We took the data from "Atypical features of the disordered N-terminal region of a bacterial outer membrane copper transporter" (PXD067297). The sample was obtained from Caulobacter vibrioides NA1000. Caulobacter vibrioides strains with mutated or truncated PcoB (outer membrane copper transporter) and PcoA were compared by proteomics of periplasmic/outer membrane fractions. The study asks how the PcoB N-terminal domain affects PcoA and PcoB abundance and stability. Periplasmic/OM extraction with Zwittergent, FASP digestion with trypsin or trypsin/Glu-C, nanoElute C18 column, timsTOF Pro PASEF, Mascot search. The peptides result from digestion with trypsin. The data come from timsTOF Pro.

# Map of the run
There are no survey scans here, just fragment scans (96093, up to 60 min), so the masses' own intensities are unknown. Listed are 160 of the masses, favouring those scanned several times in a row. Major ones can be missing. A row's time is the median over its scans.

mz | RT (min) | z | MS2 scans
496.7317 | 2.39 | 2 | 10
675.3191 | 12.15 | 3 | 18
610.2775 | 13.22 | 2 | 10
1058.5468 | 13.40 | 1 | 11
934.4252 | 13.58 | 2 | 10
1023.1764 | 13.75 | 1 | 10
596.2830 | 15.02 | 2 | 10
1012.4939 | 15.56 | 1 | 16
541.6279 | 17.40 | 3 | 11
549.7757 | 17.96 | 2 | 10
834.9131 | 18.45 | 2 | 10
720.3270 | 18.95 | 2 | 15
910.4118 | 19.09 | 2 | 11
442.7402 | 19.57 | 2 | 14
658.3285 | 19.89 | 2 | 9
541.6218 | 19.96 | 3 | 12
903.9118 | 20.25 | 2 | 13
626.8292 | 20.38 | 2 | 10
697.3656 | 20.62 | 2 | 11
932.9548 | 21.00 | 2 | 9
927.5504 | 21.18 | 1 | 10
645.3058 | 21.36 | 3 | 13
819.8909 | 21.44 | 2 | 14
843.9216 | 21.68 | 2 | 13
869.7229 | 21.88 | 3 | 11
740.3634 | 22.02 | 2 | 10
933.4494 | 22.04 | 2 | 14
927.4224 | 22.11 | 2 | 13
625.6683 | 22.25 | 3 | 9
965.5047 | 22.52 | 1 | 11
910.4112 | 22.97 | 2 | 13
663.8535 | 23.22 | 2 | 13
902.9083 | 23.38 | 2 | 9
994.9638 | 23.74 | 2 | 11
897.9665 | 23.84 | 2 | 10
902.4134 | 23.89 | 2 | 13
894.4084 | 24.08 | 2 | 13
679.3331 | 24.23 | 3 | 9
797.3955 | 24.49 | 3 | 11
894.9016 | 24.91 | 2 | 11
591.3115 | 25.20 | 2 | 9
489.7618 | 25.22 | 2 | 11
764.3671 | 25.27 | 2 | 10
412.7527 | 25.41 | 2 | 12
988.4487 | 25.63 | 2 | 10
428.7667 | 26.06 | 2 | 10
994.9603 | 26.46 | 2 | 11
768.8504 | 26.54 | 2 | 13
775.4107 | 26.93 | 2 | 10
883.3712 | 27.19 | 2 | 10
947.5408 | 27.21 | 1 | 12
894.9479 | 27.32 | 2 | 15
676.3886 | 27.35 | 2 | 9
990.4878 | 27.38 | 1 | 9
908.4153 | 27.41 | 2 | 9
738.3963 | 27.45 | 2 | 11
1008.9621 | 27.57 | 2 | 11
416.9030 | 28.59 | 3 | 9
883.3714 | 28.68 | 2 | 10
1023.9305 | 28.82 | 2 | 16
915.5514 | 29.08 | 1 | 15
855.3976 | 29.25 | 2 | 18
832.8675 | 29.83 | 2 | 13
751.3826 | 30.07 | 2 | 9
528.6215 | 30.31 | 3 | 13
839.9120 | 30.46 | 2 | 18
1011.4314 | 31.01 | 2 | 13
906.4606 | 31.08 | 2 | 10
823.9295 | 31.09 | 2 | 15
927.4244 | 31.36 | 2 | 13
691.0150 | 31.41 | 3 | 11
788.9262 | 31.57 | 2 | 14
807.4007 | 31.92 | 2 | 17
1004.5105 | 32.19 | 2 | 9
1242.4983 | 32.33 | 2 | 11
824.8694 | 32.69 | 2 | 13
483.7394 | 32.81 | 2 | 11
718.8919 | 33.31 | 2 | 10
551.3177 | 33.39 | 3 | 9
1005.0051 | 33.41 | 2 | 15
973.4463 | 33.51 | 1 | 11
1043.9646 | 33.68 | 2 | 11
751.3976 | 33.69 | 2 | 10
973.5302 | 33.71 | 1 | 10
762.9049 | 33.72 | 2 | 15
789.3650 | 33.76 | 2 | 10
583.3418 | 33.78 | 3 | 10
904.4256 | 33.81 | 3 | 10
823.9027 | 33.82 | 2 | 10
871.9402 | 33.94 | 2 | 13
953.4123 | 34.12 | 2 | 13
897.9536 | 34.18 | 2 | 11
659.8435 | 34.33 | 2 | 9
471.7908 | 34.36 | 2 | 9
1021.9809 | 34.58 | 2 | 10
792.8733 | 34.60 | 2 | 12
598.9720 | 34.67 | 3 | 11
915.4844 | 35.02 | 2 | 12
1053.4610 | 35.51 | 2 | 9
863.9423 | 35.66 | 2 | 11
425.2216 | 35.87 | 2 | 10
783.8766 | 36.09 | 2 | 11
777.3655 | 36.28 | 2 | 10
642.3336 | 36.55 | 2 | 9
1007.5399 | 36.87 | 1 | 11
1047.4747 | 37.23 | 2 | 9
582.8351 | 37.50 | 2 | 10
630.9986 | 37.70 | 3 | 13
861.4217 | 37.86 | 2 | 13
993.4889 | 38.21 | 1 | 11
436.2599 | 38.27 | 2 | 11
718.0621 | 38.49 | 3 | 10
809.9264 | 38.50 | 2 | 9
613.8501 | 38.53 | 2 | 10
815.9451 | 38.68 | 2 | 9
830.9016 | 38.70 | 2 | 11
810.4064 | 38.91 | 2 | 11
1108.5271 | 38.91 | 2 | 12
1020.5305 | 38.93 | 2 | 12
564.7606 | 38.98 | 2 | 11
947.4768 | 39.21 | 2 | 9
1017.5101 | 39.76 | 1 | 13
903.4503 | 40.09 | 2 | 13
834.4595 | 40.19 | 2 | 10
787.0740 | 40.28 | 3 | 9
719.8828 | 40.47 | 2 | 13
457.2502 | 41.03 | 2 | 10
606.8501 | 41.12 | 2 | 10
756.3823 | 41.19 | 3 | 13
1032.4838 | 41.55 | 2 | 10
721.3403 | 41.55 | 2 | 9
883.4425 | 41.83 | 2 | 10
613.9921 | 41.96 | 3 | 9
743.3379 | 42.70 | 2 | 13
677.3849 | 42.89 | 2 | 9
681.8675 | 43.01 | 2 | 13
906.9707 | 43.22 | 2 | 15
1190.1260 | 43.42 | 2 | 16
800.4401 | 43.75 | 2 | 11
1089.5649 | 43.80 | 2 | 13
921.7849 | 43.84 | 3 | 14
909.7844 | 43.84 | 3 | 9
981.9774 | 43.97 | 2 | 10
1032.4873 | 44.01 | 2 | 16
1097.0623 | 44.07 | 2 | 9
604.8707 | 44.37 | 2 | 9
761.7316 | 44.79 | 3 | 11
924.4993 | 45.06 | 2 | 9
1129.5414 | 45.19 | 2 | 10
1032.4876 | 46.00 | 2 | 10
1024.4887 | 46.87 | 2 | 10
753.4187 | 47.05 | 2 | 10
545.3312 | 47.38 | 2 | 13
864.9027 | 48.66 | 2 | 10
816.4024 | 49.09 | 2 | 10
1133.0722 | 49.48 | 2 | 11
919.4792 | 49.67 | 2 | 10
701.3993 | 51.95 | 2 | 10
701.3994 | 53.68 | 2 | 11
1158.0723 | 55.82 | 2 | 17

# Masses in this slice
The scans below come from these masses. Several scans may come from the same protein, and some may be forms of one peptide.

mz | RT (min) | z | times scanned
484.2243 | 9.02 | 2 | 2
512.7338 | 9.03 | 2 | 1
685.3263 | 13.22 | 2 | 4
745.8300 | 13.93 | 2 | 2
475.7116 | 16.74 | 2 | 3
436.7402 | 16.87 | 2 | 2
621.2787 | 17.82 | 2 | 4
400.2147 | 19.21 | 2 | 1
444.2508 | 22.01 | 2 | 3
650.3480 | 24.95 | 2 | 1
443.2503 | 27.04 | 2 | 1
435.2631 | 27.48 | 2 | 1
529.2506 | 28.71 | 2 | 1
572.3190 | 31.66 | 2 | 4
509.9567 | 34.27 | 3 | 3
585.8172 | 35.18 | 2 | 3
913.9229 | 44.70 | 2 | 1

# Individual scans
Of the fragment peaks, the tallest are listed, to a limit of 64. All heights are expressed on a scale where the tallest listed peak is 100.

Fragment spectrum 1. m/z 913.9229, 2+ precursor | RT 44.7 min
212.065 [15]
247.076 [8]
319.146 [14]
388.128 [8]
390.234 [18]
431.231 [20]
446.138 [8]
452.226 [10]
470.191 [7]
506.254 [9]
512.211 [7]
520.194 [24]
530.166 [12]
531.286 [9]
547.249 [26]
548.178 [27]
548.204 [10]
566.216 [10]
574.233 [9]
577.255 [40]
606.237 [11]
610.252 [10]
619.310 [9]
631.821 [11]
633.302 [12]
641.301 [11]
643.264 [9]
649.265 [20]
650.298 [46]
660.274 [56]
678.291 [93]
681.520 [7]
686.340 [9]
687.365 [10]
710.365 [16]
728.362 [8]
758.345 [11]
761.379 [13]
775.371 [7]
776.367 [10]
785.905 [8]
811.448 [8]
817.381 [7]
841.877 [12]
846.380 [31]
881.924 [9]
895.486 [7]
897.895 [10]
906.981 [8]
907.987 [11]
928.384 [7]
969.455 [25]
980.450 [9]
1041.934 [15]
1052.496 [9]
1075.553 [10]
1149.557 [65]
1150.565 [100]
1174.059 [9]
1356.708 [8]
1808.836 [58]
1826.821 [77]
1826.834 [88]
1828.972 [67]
Annotated peaks:
* 247.076 = b2
* 548.178 = b5-NH3
* 577.255 = y5
* 631.821 = y12++
* 650.298 = a6
* 660.274 = b6-H2O
* 678.291 = b6
* 761.379 = y7
* 846.380 = b8
* 1052.496 = y10
* 1149.557 = y11
* 1826.834 = prec
Candidates, best first: {"MDGFNLPAGYLASDEAR": 0.90}

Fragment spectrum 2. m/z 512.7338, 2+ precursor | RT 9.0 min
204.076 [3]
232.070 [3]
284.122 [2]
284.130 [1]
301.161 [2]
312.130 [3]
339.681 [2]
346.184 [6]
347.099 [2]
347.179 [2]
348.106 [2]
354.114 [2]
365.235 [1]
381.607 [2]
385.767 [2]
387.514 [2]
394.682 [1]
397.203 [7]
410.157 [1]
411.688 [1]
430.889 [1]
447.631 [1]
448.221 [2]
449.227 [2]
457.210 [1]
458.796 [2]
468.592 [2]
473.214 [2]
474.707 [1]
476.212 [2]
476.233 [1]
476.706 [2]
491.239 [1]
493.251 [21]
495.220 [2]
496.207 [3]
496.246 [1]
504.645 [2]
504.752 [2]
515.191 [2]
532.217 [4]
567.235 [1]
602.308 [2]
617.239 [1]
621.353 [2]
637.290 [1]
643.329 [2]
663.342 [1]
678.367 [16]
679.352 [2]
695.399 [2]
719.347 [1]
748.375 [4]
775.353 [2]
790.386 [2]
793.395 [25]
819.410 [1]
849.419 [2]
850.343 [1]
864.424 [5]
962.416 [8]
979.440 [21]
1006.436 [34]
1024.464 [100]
Annotated peaks:
* 232.070 = b2
* 339.681 = y5++
* 346.184 = y3
* 347.099 = b3
* 397.203 = y6++
* 448.221 = int DK[Carbamidomethyl]F
* 476.233 = y4-NH3
* 493.251 = y4
* 515.191 = b4-NH3
* 532.217 = b4
* 678.367 = y5
* 793.395 = y6
* 850.343 = b7
* 864.424 = y7
* 1024.464 = prec
Candidates, best first: {"C[Carbamidomethyl]ADK[Carbamidomethyl]FGNR": 0.75}

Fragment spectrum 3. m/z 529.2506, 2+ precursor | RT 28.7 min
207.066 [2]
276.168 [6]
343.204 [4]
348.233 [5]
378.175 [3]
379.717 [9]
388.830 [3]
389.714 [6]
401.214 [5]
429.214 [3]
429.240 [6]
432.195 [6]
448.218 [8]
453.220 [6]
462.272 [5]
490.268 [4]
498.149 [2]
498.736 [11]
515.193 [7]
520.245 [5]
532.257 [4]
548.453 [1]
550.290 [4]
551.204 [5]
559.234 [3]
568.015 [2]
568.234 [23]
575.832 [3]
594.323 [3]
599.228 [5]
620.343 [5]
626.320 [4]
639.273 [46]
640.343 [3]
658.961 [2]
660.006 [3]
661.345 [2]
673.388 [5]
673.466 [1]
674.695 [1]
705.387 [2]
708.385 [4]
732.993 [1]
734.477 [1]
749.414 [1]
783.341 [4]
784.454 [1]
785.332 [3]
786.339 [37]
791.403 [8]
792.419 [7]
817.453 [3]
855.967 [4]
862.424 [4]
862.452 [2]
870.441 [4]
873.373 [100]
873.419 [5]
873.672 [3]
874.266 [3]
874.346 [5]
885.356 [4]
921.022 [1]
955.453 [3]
Annotated peaks:
* 401.214 = b4-H2O
* 462.272 = a5
* 490.268 = b5
* 520.245 = prec-H2O++
* 551.204 = y4-NH3
* 568.234 = y4
* 639.273 = y5
* 786.339 = y6
* 873.373 = y7
Candidates, best first: {"AISFAYDDR": 0.99}

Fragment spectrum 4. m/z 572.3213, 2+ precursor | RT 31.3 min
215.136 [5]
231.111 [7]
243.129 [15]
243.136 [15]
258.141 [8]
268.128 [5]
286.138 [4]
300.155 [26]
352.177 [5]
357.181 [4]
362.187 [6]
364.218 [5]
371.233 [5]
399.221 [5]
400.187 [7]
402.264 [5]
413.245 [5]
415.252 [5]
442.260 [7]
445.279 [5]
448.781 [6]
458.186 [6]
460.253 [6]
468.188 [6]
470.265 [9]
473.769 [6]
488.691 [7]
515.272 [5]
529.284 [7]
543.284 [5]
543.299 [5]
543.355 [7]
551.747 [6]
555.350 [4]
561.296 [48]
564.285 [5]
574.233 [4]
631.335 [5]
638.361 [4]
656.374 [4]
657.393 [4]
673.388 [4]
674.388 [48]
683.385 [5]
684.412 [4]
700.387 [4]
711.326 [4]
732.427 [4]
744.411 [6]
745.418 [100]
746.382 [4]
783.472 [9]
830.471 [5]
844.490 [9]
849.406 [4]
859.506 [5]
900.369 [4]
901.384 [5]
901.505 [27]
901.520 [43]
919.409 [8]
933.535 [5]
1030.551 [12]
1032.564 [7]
Annotated peaks:
* 215.136 = a2
* 243.136 = b2
* 268.128 = int EGV-H2O
* 286.138 = int EGV
* 300.155 = b3
* 399.221 = b4
* 442.260 = y9-H2O++
* 460.253 = y4
* 470.265 = b5
* 543.284 = y5-H2O
* 561.296 = y5
* 656.374 = y6-H2O
* 674.388 = y6
* 745.418 = y7
* 783.472 = b8
* 844.490 = y8
* 901.505 = y9
* 1030.551 = y10
Candidates, best first: {"IEGVALTVEGR": 0.99}

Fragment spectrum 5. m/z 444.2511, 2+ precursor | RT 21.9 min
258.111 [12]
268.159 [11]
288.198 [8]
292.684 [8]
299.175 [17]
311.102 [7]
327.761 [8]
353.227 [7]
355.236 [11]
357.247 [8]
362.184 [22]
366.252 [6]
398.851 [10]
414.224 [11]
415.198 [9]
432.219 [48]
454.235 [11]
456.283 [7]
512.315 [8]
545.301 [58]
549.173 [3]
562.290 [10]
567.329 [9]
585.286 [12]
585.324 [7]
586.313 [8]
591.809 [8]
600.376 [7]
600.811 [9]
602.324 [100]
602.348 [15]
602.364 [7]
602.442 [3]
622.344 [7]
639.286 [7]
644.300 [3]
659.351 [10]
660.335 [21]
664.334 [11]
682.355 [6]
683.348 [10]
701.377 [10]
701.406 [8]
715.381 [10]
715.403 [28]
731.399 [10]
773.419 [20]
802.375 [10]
Annotated peaks:
* 355.236 = int LGLA
* 415.198 = y4-NH3
* 432.219 = y4
* 456.283 = b5
* 545.301 = y5
* 602.324 = y6
* 715.403 = y7
Candidates, best first: {"ATLGLAGER": 0.99}

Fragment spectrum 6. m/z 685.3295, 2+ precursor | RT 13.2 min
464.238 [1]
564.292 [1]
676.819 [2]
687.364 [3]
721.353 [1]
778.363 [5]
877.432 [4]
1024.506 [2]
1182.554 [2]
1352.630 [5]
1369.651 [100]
Annotated peaks:
* 464.238 = y4
* 676.819 = prec-NH3++
* 721.353 = y6
* 778.363 = y7
* 877.432 = y8
* 1024.506 = y9
* 1369.651 = prec
Candidates, best first: {"KGC[Carbamidomethyl]FVGQETTSR": 0.90}

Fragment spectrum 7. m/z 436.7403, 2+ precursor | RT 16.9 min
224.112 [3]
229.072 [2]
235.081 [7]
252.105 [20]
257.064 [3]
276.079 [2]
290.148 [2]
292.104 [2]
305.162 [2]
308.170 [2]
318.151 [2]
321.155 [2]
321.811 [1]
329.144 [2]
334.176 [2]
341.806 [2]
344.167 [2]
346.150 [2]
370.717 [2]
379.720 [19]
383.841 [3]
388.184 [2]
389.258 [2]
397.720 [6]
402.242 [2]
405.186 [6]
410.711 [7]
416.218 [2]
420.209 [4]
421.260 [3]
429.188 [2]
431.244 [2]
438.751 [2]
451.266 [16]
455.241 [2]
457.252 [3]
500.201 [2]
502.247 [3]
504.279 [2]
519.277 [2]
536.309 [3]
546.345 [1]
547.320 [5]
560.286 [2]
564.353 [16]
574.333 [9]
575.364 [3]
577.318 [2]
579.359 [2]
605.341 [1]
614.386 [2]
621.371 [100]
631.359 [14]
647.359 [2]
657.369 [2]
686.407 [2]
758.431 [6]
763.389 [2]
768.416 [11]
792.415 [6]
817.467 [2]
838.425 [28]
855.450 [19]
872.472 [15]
Annotated peaks:
* 224.112 = a2
* 235.081 = b2-NH3
* 292.104 = b3-NH3
* 308.170 = int HGL
* 321.155 = y2-NH3
* 379.720 = y6++
* 405.186 = b4-NH3
* 451.266 = y3
* 547.320 = y4-NH3
* 564.353 = y4
* 621.371 = y5
* 758.431 = y6
* 872.472 = prec
Candidates, best first: {"NHGLLYR": 0.99}

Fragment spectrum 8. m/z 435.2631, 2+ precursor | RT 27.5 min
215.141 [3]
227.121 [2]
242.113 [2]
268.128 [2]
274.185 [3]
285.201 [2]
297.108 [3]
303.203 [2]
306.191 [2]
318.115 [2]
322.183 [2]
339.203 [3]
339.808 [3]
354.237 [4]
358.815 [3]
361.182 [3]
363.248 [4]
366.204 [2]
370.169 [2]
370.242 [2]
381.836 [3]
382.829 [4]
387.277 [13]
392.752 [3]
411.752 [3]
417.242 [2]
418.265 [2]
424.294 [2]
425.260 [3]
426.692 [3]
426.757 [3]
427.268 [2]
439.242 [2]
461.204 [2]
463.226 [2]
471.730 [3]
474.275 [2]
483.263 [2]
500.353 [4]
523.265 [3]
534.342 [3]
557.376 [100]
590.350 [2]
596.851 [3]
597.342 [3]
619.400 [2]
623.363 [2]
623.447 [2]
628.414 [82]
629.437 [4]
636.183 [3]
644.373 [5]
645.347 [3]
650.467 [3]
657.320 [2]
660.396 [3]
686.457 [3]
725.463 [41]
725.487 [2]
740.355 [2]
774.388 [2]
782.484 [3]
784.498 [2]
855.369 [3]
Annotated peaks:
* 242.113 = b3
* 274.185 = y2
* 306.191 = y6-NH3++
* 339.203 = int PAGL
* 370.169 = b5
* 370.242 = y3-NH3
* 387.277 = y3
* 426.757 = prec-NH3++
* 483.263 = b6
* 500.353 = y4
* 557.376 = y5
* 628.414 = y6
* 725.463 = y7
* 782.484 = y8
Candidates, best first: {"SGPAGLIVR": 0.99}

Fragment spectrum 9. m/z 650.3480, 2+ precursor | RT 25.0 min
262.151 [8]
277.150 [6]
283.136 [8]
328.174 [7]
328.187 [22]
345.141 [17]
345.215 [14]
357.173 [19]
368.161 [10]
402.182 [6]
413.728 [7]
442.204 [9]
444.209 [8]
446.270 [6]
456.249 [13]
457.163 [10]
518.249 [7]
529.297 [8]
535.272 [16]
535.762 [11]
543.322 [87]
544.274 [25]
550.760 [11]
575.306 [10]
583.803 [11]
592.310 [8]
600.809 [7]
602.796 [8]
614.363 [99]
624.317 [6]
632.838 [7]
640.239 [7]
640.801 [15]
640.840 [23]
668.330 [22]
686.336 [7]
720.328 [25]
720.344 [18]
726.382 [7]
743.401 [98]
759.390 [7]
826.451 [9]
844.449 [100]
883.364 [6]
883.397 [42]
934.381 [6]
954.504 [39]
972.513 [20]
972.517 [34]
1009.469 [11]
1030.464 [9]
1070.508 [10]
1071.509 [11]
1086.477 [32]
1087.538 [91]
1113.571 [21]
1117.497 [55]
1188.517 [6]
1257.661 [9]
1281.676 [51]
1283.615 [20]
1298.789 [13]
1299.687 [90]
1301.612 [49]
Annotated peaks:
* 262.151 = y2
* 328.187 = b3
* 345.141 = int DQT
* 413.728 = y8-H2O++
* 446.270 = y4
* 456.249 = b4
* 535.272 = y10-H2O++
* 535.762 = y10-NH3++
* 543.322 = y5
* 544.274 = y10++
* 600.809 = y11++
* 614.363 = y6
* 668.330 = b6-H2O
* 686.336 = b6
* 726.382 = y7-NH3
* 743.401 = y7
* 826.451 = y8-H2O
* 844.449 = y8
* 954.504 = y9-H2O
* 972.513 = y9
* 1070.508 = y10-NH3
* 1071.509 = y10-NH3 iso1
* 1087.538 = y10
* 1299.687 = prec
Candidates, best first: {"VLDQTEAPALSR": 0.99}
Probable co-eluting peptide: IASFYQSC[Carbamidomethyl]TPK (2+, m/z 651.31): y3 345.215, y7 883.397, y8 1030.464, y9 1117.497

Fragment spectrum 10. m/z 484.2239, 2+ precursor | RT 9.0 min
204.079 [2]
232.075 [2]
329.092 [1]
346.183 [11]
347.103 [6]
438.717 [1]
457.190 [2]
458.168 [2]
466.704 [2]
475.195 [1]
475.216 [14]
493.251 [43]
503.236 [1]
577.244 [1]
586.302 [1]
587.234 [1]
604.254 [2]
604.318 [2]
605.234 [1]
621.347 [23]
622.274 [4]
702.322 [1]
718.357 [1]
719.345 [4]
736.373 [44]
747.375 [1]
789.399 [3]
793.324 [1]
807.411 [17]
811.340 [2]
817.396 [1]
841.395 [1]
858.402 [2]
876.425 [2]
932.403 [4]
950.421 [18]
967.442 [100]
Annotated peaks:
* 204.079 = a2
* 232.075 = b2
* 329.092 = b3-H2O
* 346.183 = y3
* 347.103 = b3
* 457.190 = b4-H2O
* 458.168 = b4-NH3
* 475.195 = b4
* 475.216 = prec-H2O++
* 493.251 = y4
* 604.254 = b5-H2O
* 604.318 = y5-NH3
* 605.234 = b5-NH3
* 621.347 = y5
* 718.357 = y6-H2O
* 719.345 = y6-NH3
* 736.373 = y6
* 789.399 = y7-H2O
* 793.324 = b7
* 807.411 = y7
* 967.442 = prec
Candidates, best first: {"C[Carbamidomethyl]ADKFGNR": 0.99}

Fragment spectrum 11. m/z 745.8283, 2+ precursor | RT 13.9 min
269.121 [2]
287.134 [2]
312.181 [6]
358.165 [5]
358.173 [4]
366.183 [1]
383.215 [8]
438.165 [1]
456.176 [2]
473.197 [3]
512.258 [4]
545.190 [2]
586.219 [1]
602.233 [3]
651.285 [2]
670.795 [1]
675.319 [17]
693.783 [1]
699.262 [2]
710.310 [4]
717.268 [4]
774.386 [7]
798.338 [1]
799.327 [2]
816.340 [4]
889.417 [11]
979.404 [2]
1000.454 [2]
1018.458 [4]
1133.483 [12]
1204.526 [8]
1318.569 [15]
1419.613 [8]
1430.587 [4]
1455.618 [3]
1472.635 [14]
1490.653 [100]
Annotated peaks:
* 269.121 = b3-H2O
* 287.134 = b3
* 312.181 = y2
* 358.173 = b4
* 366.183 = y3-NH3
* 383.215 = y3
* 456.176 = b5-NH3
* 473.197 = b5
* 512.258 = y4
* 602.233 = b6
* 675.319 = y5
* 699.262 = b7-H2O
* 710.310 = y12++
* 717.268 = b7
* 774.386 = y6
* 798.338 = b8-H2O
* 816.340 = b8
* 889.417 = y7
* 979.404 = b9
* 1000.454 = y8-H2O
* 1018.458 = y8
* 1133.483 = y9
* 1204.526 = y10
* 1318.569 = y11
* 1419.613 = y12
* 1490.653 = prec
Candidates, best first: {"ATNADEDVYEAHR": 0.99}

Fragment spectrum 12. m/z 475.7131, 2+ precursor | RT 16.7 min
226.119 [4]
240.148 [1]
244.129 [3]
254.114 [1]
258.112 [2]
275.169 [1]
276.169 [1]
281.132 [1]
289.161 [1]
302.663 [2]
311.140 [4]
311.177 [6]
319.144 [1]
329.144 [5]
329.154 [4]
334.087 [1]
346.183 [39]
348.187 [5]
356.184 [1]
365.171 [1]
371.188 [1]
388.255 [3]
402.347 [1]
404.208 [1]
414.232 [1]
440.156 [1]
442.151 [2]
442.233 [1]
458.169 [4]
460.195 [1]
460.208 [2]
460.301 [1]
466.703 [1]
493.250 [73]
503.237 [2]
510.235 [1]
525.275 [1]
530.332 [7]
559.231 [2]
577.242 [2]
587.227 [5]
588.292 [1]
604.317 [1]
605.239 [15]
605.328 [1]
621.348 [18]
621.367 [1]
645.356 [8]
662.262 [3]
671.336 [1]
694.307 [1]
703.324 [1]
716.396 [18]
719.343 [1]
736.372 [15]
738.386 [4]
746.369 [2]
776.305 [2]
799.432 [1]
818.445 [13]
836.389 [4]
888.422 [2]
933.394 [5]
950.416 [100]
Relative to scan 10, the neutral mass is about 17.02 Da lighter. The peaks in common include that scan's y3, y4, y5 and y6. Shifted by that mass: that scan's b4 to 458.169, b7 to 776.305.
Annotated peaks:
* 244.129 = int DK
* 276.169 = int KF
* 289.161 = y2
* 302.663 = y5-NH3++
* 311.177 = y5++
* 329.154 = y3-NH3
* 346.183 = y3
* 404.208 = y7++
* 440.156 = b4-H2O
* 458.169 = b4
* 466.703 = prec-H2O++
* 493.250 = y4
* 577.242 = a5
* 587.227 = b5-H2O
* 604.317 = y5-NH3
* 605.239 = b5
* 621.348 = y5
* 662.262 = b6
* 719.343 = y6-NH3
* 736.372 = y6
* 776.305 = b7
* 950.416 = prec
Candidates, best first: {"C[Pyro-carbamidomethyl]ADKFGNR": 0.90}

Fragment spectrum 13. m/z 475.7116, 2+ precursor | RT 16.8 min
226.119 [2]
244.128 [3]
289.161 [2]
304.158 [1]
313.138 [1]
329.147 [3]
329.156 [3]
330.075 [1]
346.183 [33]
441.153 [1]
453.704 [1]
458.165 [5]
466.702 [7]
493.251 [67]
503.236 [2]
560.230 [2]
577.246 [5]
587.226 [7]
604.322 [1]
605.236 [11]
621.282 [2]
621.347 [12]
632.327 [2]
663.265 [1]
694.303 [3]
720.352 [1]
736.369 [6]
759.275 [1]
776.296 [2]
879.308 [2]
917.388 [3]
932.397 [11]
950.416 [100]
The same precursor as scan 12 and at about the same time. The peaks in common include that scan's b4, b5, b7, y2, y3, y4, y5 and y6.
Annotated peaks:
* 244.128 = int DK
* 289.161 = y2
* 329.156 = y3-NH3
* 330.075 = b3
* 346.183 = y3
* 458.165 = b4
* 466.702 = prec-H2O++
* 493.251 = y4
* 577.246 = a5
* 587.226 = b5-H2O
* 604.322 = y5-NH3
* 605.236 = b5
* 621.347 = y5
* 736.369 = y6
* 759.275 = b7-NH3
* 776.296 = b7
* 950.416 = prec
Candidates, best first: {"C[Pyro-carbamidomethyl]ADKFGNR": 0.75}

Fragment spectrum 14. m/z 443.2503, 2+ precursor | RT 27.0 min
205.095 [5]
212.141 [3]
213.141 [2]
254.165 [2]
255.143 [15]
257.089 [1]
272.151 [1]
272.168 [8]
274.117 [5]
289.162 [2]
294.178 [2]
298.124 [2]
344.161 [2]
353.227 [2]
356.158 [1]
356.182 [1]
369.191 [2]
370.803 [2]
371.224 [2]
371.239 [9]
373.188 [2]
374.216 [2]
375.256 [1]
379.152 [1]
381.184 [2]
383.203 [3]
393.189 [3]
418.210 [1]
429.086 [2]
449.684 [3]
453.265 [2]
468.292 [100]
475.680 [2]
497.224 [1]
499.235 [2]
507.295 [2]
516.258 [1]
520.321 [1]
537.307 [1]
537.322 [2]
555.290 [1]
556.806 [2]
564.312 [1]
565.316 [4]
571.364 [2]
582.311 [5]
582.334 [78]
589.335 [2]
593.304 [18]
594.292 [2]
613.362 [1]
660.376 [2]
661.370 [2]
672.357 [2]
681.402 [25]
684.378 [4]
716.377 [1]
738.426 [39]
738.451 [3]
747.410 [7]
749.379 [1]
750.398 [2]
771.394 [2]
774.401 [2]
Annotated peaks:
* 205.095 = b2
* 255.143 = y2-NH3
* 272.168 = y2
* 294.178 = int PVP
* 353.227 = y3-H2O
* 371.239 = y3
* 418.210 = b4
* 468.292 = y4
* 565.316 = y5-NH3
* 582.334 = y5
* 681.402 = y6
* 738.426 = y7
Candidates, best first: {"FGVNPVPR": 0.99}

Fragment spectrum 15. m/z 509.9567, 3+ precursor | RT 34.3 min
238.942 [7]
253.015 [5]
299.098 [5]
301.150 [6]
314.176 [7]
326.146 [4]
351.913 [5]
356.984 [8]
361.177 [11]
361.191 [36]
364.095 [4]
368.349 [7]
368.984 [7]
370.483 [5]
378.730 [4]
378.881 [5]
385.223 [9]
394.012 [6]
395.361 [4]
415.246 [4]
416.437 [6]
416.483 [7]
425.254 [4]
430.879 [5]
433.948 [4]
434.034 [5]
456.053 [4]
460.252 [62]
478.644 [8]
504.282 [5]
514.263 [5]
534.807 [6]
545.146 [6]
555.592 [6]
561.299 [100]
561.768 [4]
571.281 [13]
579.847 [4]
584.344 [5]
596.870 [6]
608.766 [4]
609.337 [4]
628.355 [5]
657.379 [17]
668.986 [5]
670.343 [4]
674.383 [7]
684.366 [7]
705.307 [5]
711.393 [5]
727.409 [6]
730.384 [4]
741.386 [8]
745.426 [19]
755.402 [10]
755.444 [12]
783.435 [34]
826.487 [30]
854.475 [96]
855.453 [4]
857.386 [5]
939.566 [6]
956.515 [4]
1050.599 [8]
Relative to scan 4, this peptide measures about 384.22 Da heavier. The peaks in common include that scan's y4, y5, y6 and y7. Moved by the same mass: that scan's b3 to 684.366 (b6 here), b4 to 783.435 (b7 here), b5 to 854.475 (b8 here).
Annotated peaks:
* 314.176 = b5++
* 361.177 = y3
* 385.223 = b3
* 460.252 = y4
* 504.282 = prec-NH3+++
* 514.263 = int DRIE
* 534.807 = b10++
* 561.299 = y5
* 584.344 = b11++
* 609.337 = b5-H2O
* 674.383 = y6
* 684.366 = b6
* 727.409 = y7-H2O
* 745.426 = y7
* 755.444 = a7
* 783.435 = b7
* 826.487 = y8-H2O
* 854.475 = b8
* 1050.599 = b10-H2O
Candidates, best first: {"LDRIEGVALTVEGR": 0.99}

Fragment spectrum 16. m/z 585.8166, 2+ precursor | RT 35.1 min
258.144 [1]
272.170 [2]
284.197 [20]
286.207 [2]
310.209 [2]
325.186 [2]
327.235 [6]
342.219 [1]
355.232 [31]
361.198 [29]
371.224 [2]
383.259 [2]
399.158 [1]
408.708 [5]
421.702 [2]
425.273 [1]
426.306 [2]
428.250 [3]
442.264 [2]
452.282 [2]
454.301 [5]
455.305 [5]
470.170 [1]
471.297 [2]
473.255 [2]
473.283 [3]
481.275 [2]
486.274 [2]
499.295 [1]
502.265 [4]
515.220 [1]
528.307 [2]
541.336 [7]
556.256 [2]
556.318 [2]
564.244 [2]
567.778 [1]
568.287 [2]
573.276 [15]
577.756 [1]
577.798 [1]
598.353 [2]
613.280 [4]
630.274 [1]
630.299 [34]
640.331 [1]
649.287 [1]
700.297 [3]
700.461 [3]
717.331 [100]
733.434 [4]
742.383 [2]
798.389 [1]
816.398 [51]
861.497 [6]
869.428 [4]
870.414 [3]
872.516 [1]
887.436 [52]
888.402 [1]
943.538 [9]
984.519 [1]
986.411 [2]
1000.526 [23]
Annotated peaks:
* 258.144 = int AVS
* 284.197 = b3
* 355.232 = b4
* 361.198 = y2
* 408.708 = y7++
* 426.306 = a5
* 454.301 = b5
* 541.336 = b6
* 556.256 = y4-NH3
* 573.276 = y4
* 598.353 = b7
* 613.280 = y5-NH3
* 630.299 = y5
* 700.297 = y6-NH3
* 717.331 = y6
* 798.389 = y7-H2O
* 816.398 = y7
* 869.428 = y8-H2O
* 870.414 = y8-NH3
* 887.436 = y8
* 1000.526 = y9
Candidates, best first: {"AVIAVSGPDWR": 0.99}

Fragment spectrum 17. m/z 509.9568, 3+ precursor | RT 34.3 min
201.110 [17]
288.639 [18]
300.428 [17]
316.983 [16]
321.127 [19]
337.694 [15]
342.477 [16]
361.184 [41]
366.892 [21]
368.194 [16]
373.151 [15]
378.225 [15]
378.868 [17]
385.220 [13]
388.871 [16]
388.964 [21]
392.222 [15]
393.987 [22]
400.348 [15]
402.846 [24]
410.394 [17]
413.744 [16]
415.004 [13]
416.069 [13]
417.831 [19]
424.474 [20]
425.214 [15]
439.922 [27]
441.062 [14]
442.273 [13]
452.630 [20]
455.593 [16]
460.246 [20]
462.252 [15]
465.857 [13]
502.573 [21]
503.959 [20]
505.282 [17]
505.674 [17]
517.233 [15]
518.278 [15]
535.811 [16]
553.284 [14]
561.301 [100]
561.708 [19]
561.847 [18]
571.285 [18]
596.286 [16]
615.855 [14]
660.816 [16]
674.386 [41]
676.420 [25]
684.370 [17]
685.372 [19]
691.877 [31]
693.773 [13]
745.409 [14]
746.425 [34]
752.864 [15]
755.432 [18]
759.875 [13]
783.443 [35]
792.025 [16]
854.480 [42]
Same precursor as scan 15 and at about the same time. The peaks in common include scan 15's b3, b6, b7, b8, y3, y4, y5 and y6.
Annotated peaks:
* 337.694 = y6++
* 361.184 = y3
* 368.194 = b3-NH3
* 385.220 = b3
* 392.222 = b7++
* 413.744 = y8-H2O++
* 460.246 = y4
* 503.959 = prec-H2O+++
* 561.301 = y5
* 674.386 = y6
* 684.370 = b6
* 783.443 = b7
* 854.480 = b8
Candidates, best first: {"LDRIEGVALTVEGR": 0.99}

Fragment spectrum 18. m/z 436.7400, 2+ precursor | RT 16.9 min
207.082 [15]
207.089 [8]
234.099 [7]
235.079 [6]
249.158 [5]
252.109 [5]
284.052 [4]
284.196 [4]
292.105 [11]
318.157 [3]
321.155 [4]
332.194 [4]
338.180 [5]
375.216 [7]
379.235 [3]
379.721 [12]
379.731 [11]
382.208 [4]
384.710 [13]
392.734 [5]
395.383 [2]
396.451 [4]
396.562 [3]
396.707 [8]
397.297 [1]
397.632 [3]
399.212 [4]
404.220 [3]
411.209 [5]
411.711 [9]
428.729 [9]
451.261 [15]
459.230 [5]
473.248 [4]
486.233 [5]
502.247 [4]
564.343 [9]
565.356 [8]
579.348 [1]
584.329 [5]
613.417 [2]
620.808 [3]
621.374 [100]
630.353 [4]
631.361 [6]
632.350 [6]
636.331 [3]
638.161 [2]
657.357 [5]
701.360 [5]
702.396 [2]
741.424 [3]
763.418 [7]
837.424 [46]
The same precursor as scan 7 and at about the same time. The peaks in common include that scan's y3, y4, y5 and y6++.
Annotated peaks:
* 234.099 = b2-H2O
* 235.079 = b2-NH3
* 252.109 = b2
* 284.196 = int GLL
* 292.105 = b3-NH3
* 321.155 = y2-NH3
* 338.180 = y2
* 379.721 = y6++
* 451.261 = y3
* 564.343 = y4
* 621.374 = y5
Candidates, best first: {"NHGLLYR": 0.99}

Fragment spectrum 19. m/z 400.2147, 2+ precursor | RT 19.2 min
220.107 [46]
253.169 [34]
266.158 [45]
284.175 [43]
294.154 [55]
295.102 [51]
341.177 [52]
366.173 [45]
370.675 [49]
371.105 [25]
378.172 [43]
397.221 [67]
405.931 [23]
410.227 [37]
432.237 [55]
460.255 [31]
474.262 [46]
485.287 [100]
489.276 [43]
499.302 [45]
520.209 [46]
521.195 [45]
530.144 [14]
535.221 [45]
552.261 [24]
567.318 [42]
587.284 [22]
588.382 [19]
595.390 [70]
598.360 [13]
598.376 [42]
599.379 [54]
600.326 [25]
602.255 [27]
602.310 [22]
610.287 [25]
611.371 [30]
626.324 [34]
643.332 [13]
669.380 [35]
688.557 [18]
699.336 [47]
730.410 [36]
Annotated peaks: no ion series assigned
Candidates, best first: no confident match

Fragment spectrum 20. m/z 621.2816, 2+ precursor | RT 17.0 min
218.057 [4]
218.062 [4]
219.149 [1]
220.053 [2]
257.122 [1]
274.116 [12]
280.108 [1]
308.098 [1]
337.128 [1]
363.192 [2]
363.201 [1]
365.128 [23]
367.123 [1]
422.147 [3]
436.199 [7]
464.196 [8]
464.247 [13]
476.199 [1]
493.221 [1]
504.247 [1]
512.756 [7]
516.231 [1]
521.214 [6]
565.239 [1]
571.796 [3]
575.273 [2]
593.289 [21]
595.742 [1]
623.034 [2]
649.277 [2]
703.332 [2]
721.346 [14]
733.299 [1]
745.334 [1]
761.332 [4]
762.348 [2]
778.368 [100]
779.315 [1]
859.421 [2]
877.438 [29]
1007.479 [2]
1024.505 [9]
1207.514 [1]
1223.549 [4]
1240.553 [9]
Against scan 6, this peptide measures about 128.10 Da lighter. Shared peaks include scan 6's y4, y6, y7, y8 and y9.
Annotated peaks:
* 218.057 = b2
* 363.201 = y3
* 365.128 = b3
* 436.199 = a4
* 464.196 = b4
* 464.247 = y4
* 493.221 = a5
* 504.247 = y9-NH3++
* 512.756 = y9++
* 521.214 = b5
* 575.273 = y5-H2O
* 593.289 = y5
* 649.277 = b6
* 703.332 = y6-H2O
* 721.346 = y6
* 778.368 = y7
* 859.421 = y8-H2O
* 877.438 = y8
* 1007.479 = y9-NH3
* 1024.505 = y9
Candidates, best first: {"GC[Carbamidomethyl]FVGQETTSR": 0.99}

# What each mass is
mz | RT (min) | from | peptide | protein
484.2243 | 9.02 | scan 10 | C[Carbamidomethyl]ADKFGNR | TonB-dependent receptor (A0A0H3CBS1)
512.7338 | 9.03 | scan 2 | C[Carbamidomethyl]ADK[Carbamidomethyl]FGNR (uncertain) | TonB-dependent receptor (A0A0H3CBS1), if the peptide is right
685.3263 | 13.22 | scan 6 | KGC[Carbamidomethyl]FVGQETTSR | Aminomethyltransferase family protein (A0A0H3C3H4)
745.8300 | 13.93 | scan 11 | ATNADEDVYEAHR | Aminomethyltransferase family protein (A0A0H3C3H4)
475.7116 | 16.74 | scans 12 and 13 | C[Pyro-carbamidomethyl]ADKFGNR | TonB-dependent receptor (A0A0H3CBS1)
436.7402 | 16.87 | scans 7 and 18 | NHGLLYR | HipA-related phosphatidylinositol 3/4-kinase (A0A0H3CA27)
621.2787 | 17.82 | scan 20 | GC[Carbamidomethyl]FVGQETTSR | Aminomethyltransferase family protein (A0A0H3C3H4)
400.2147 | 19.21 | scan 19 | unassigned | -
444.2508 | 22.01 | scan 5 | ATLGLAGER | HipA-related phosphatidylinositol 3/4-kinase (A0A0H3CA27)
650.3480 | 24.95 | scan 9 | VLDQTEAPALSR | HipA-related phosphatidylinositol 3/4-kinase (A0A0H3CA27)
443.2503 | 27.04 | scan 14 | FGVNPVPR | TonB-dependent receptor (A0A0H3CBS1)
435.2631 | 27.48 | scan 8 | SGPAGLIVR | HipA-related phosphatidylinositol 3/4-kinase (A0A0H3CA27)
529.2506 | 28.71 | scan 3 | AISFAYDDR | HipA-related phosphatidylinositol 3/4-kinase (A0A0H3CA27)
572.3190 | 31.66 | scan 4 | IEGVALTVEGR | Aminomethyltransferase family protein (A0A0H3C3H4)
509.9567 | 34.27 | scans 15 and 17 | LDRIEGVALTVEGR | Aminomethyltransferase family protein (A0A0H3C3H4)
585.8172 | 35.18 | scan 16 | AVIAVSGPDWR | Aminomethyltransferase family protein (A0A0H3C3H4)
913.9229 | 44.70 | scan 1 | MDGFNLPAGYLASDEAR | HipA-related phosphatidylinositol 3/4-kinase (A0A0H3CA27)

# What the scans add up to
- Scans 1, 3, 5, 7, 8, 9 and 18: 6 peptides of HipA-related phosphatidylinositol 3/4-kinase (CCNA_02821, A0A0H3CA27). These scans cover residues 2-36, 280-291, 313-319 and 395-403 of its 444 residues.
- Scans 4, 6, 11, 15, 16, 17 and 20: 6 peptides of Aminomethyltransferase family protein (CCNA_00389, A0A0H3C3H4). These scans cover residues 13-23, 132-144, 177-188 and 239-252 of its 263 residues.
- Scans 10, 12 and 14: 2 peptides of TonB-dependent receptor (CCNA_02910, A0A0H3CBS1). These scans cover residues 856-863 and 867-874 of its 979 residues. Scans 2 and 13 may belong here too.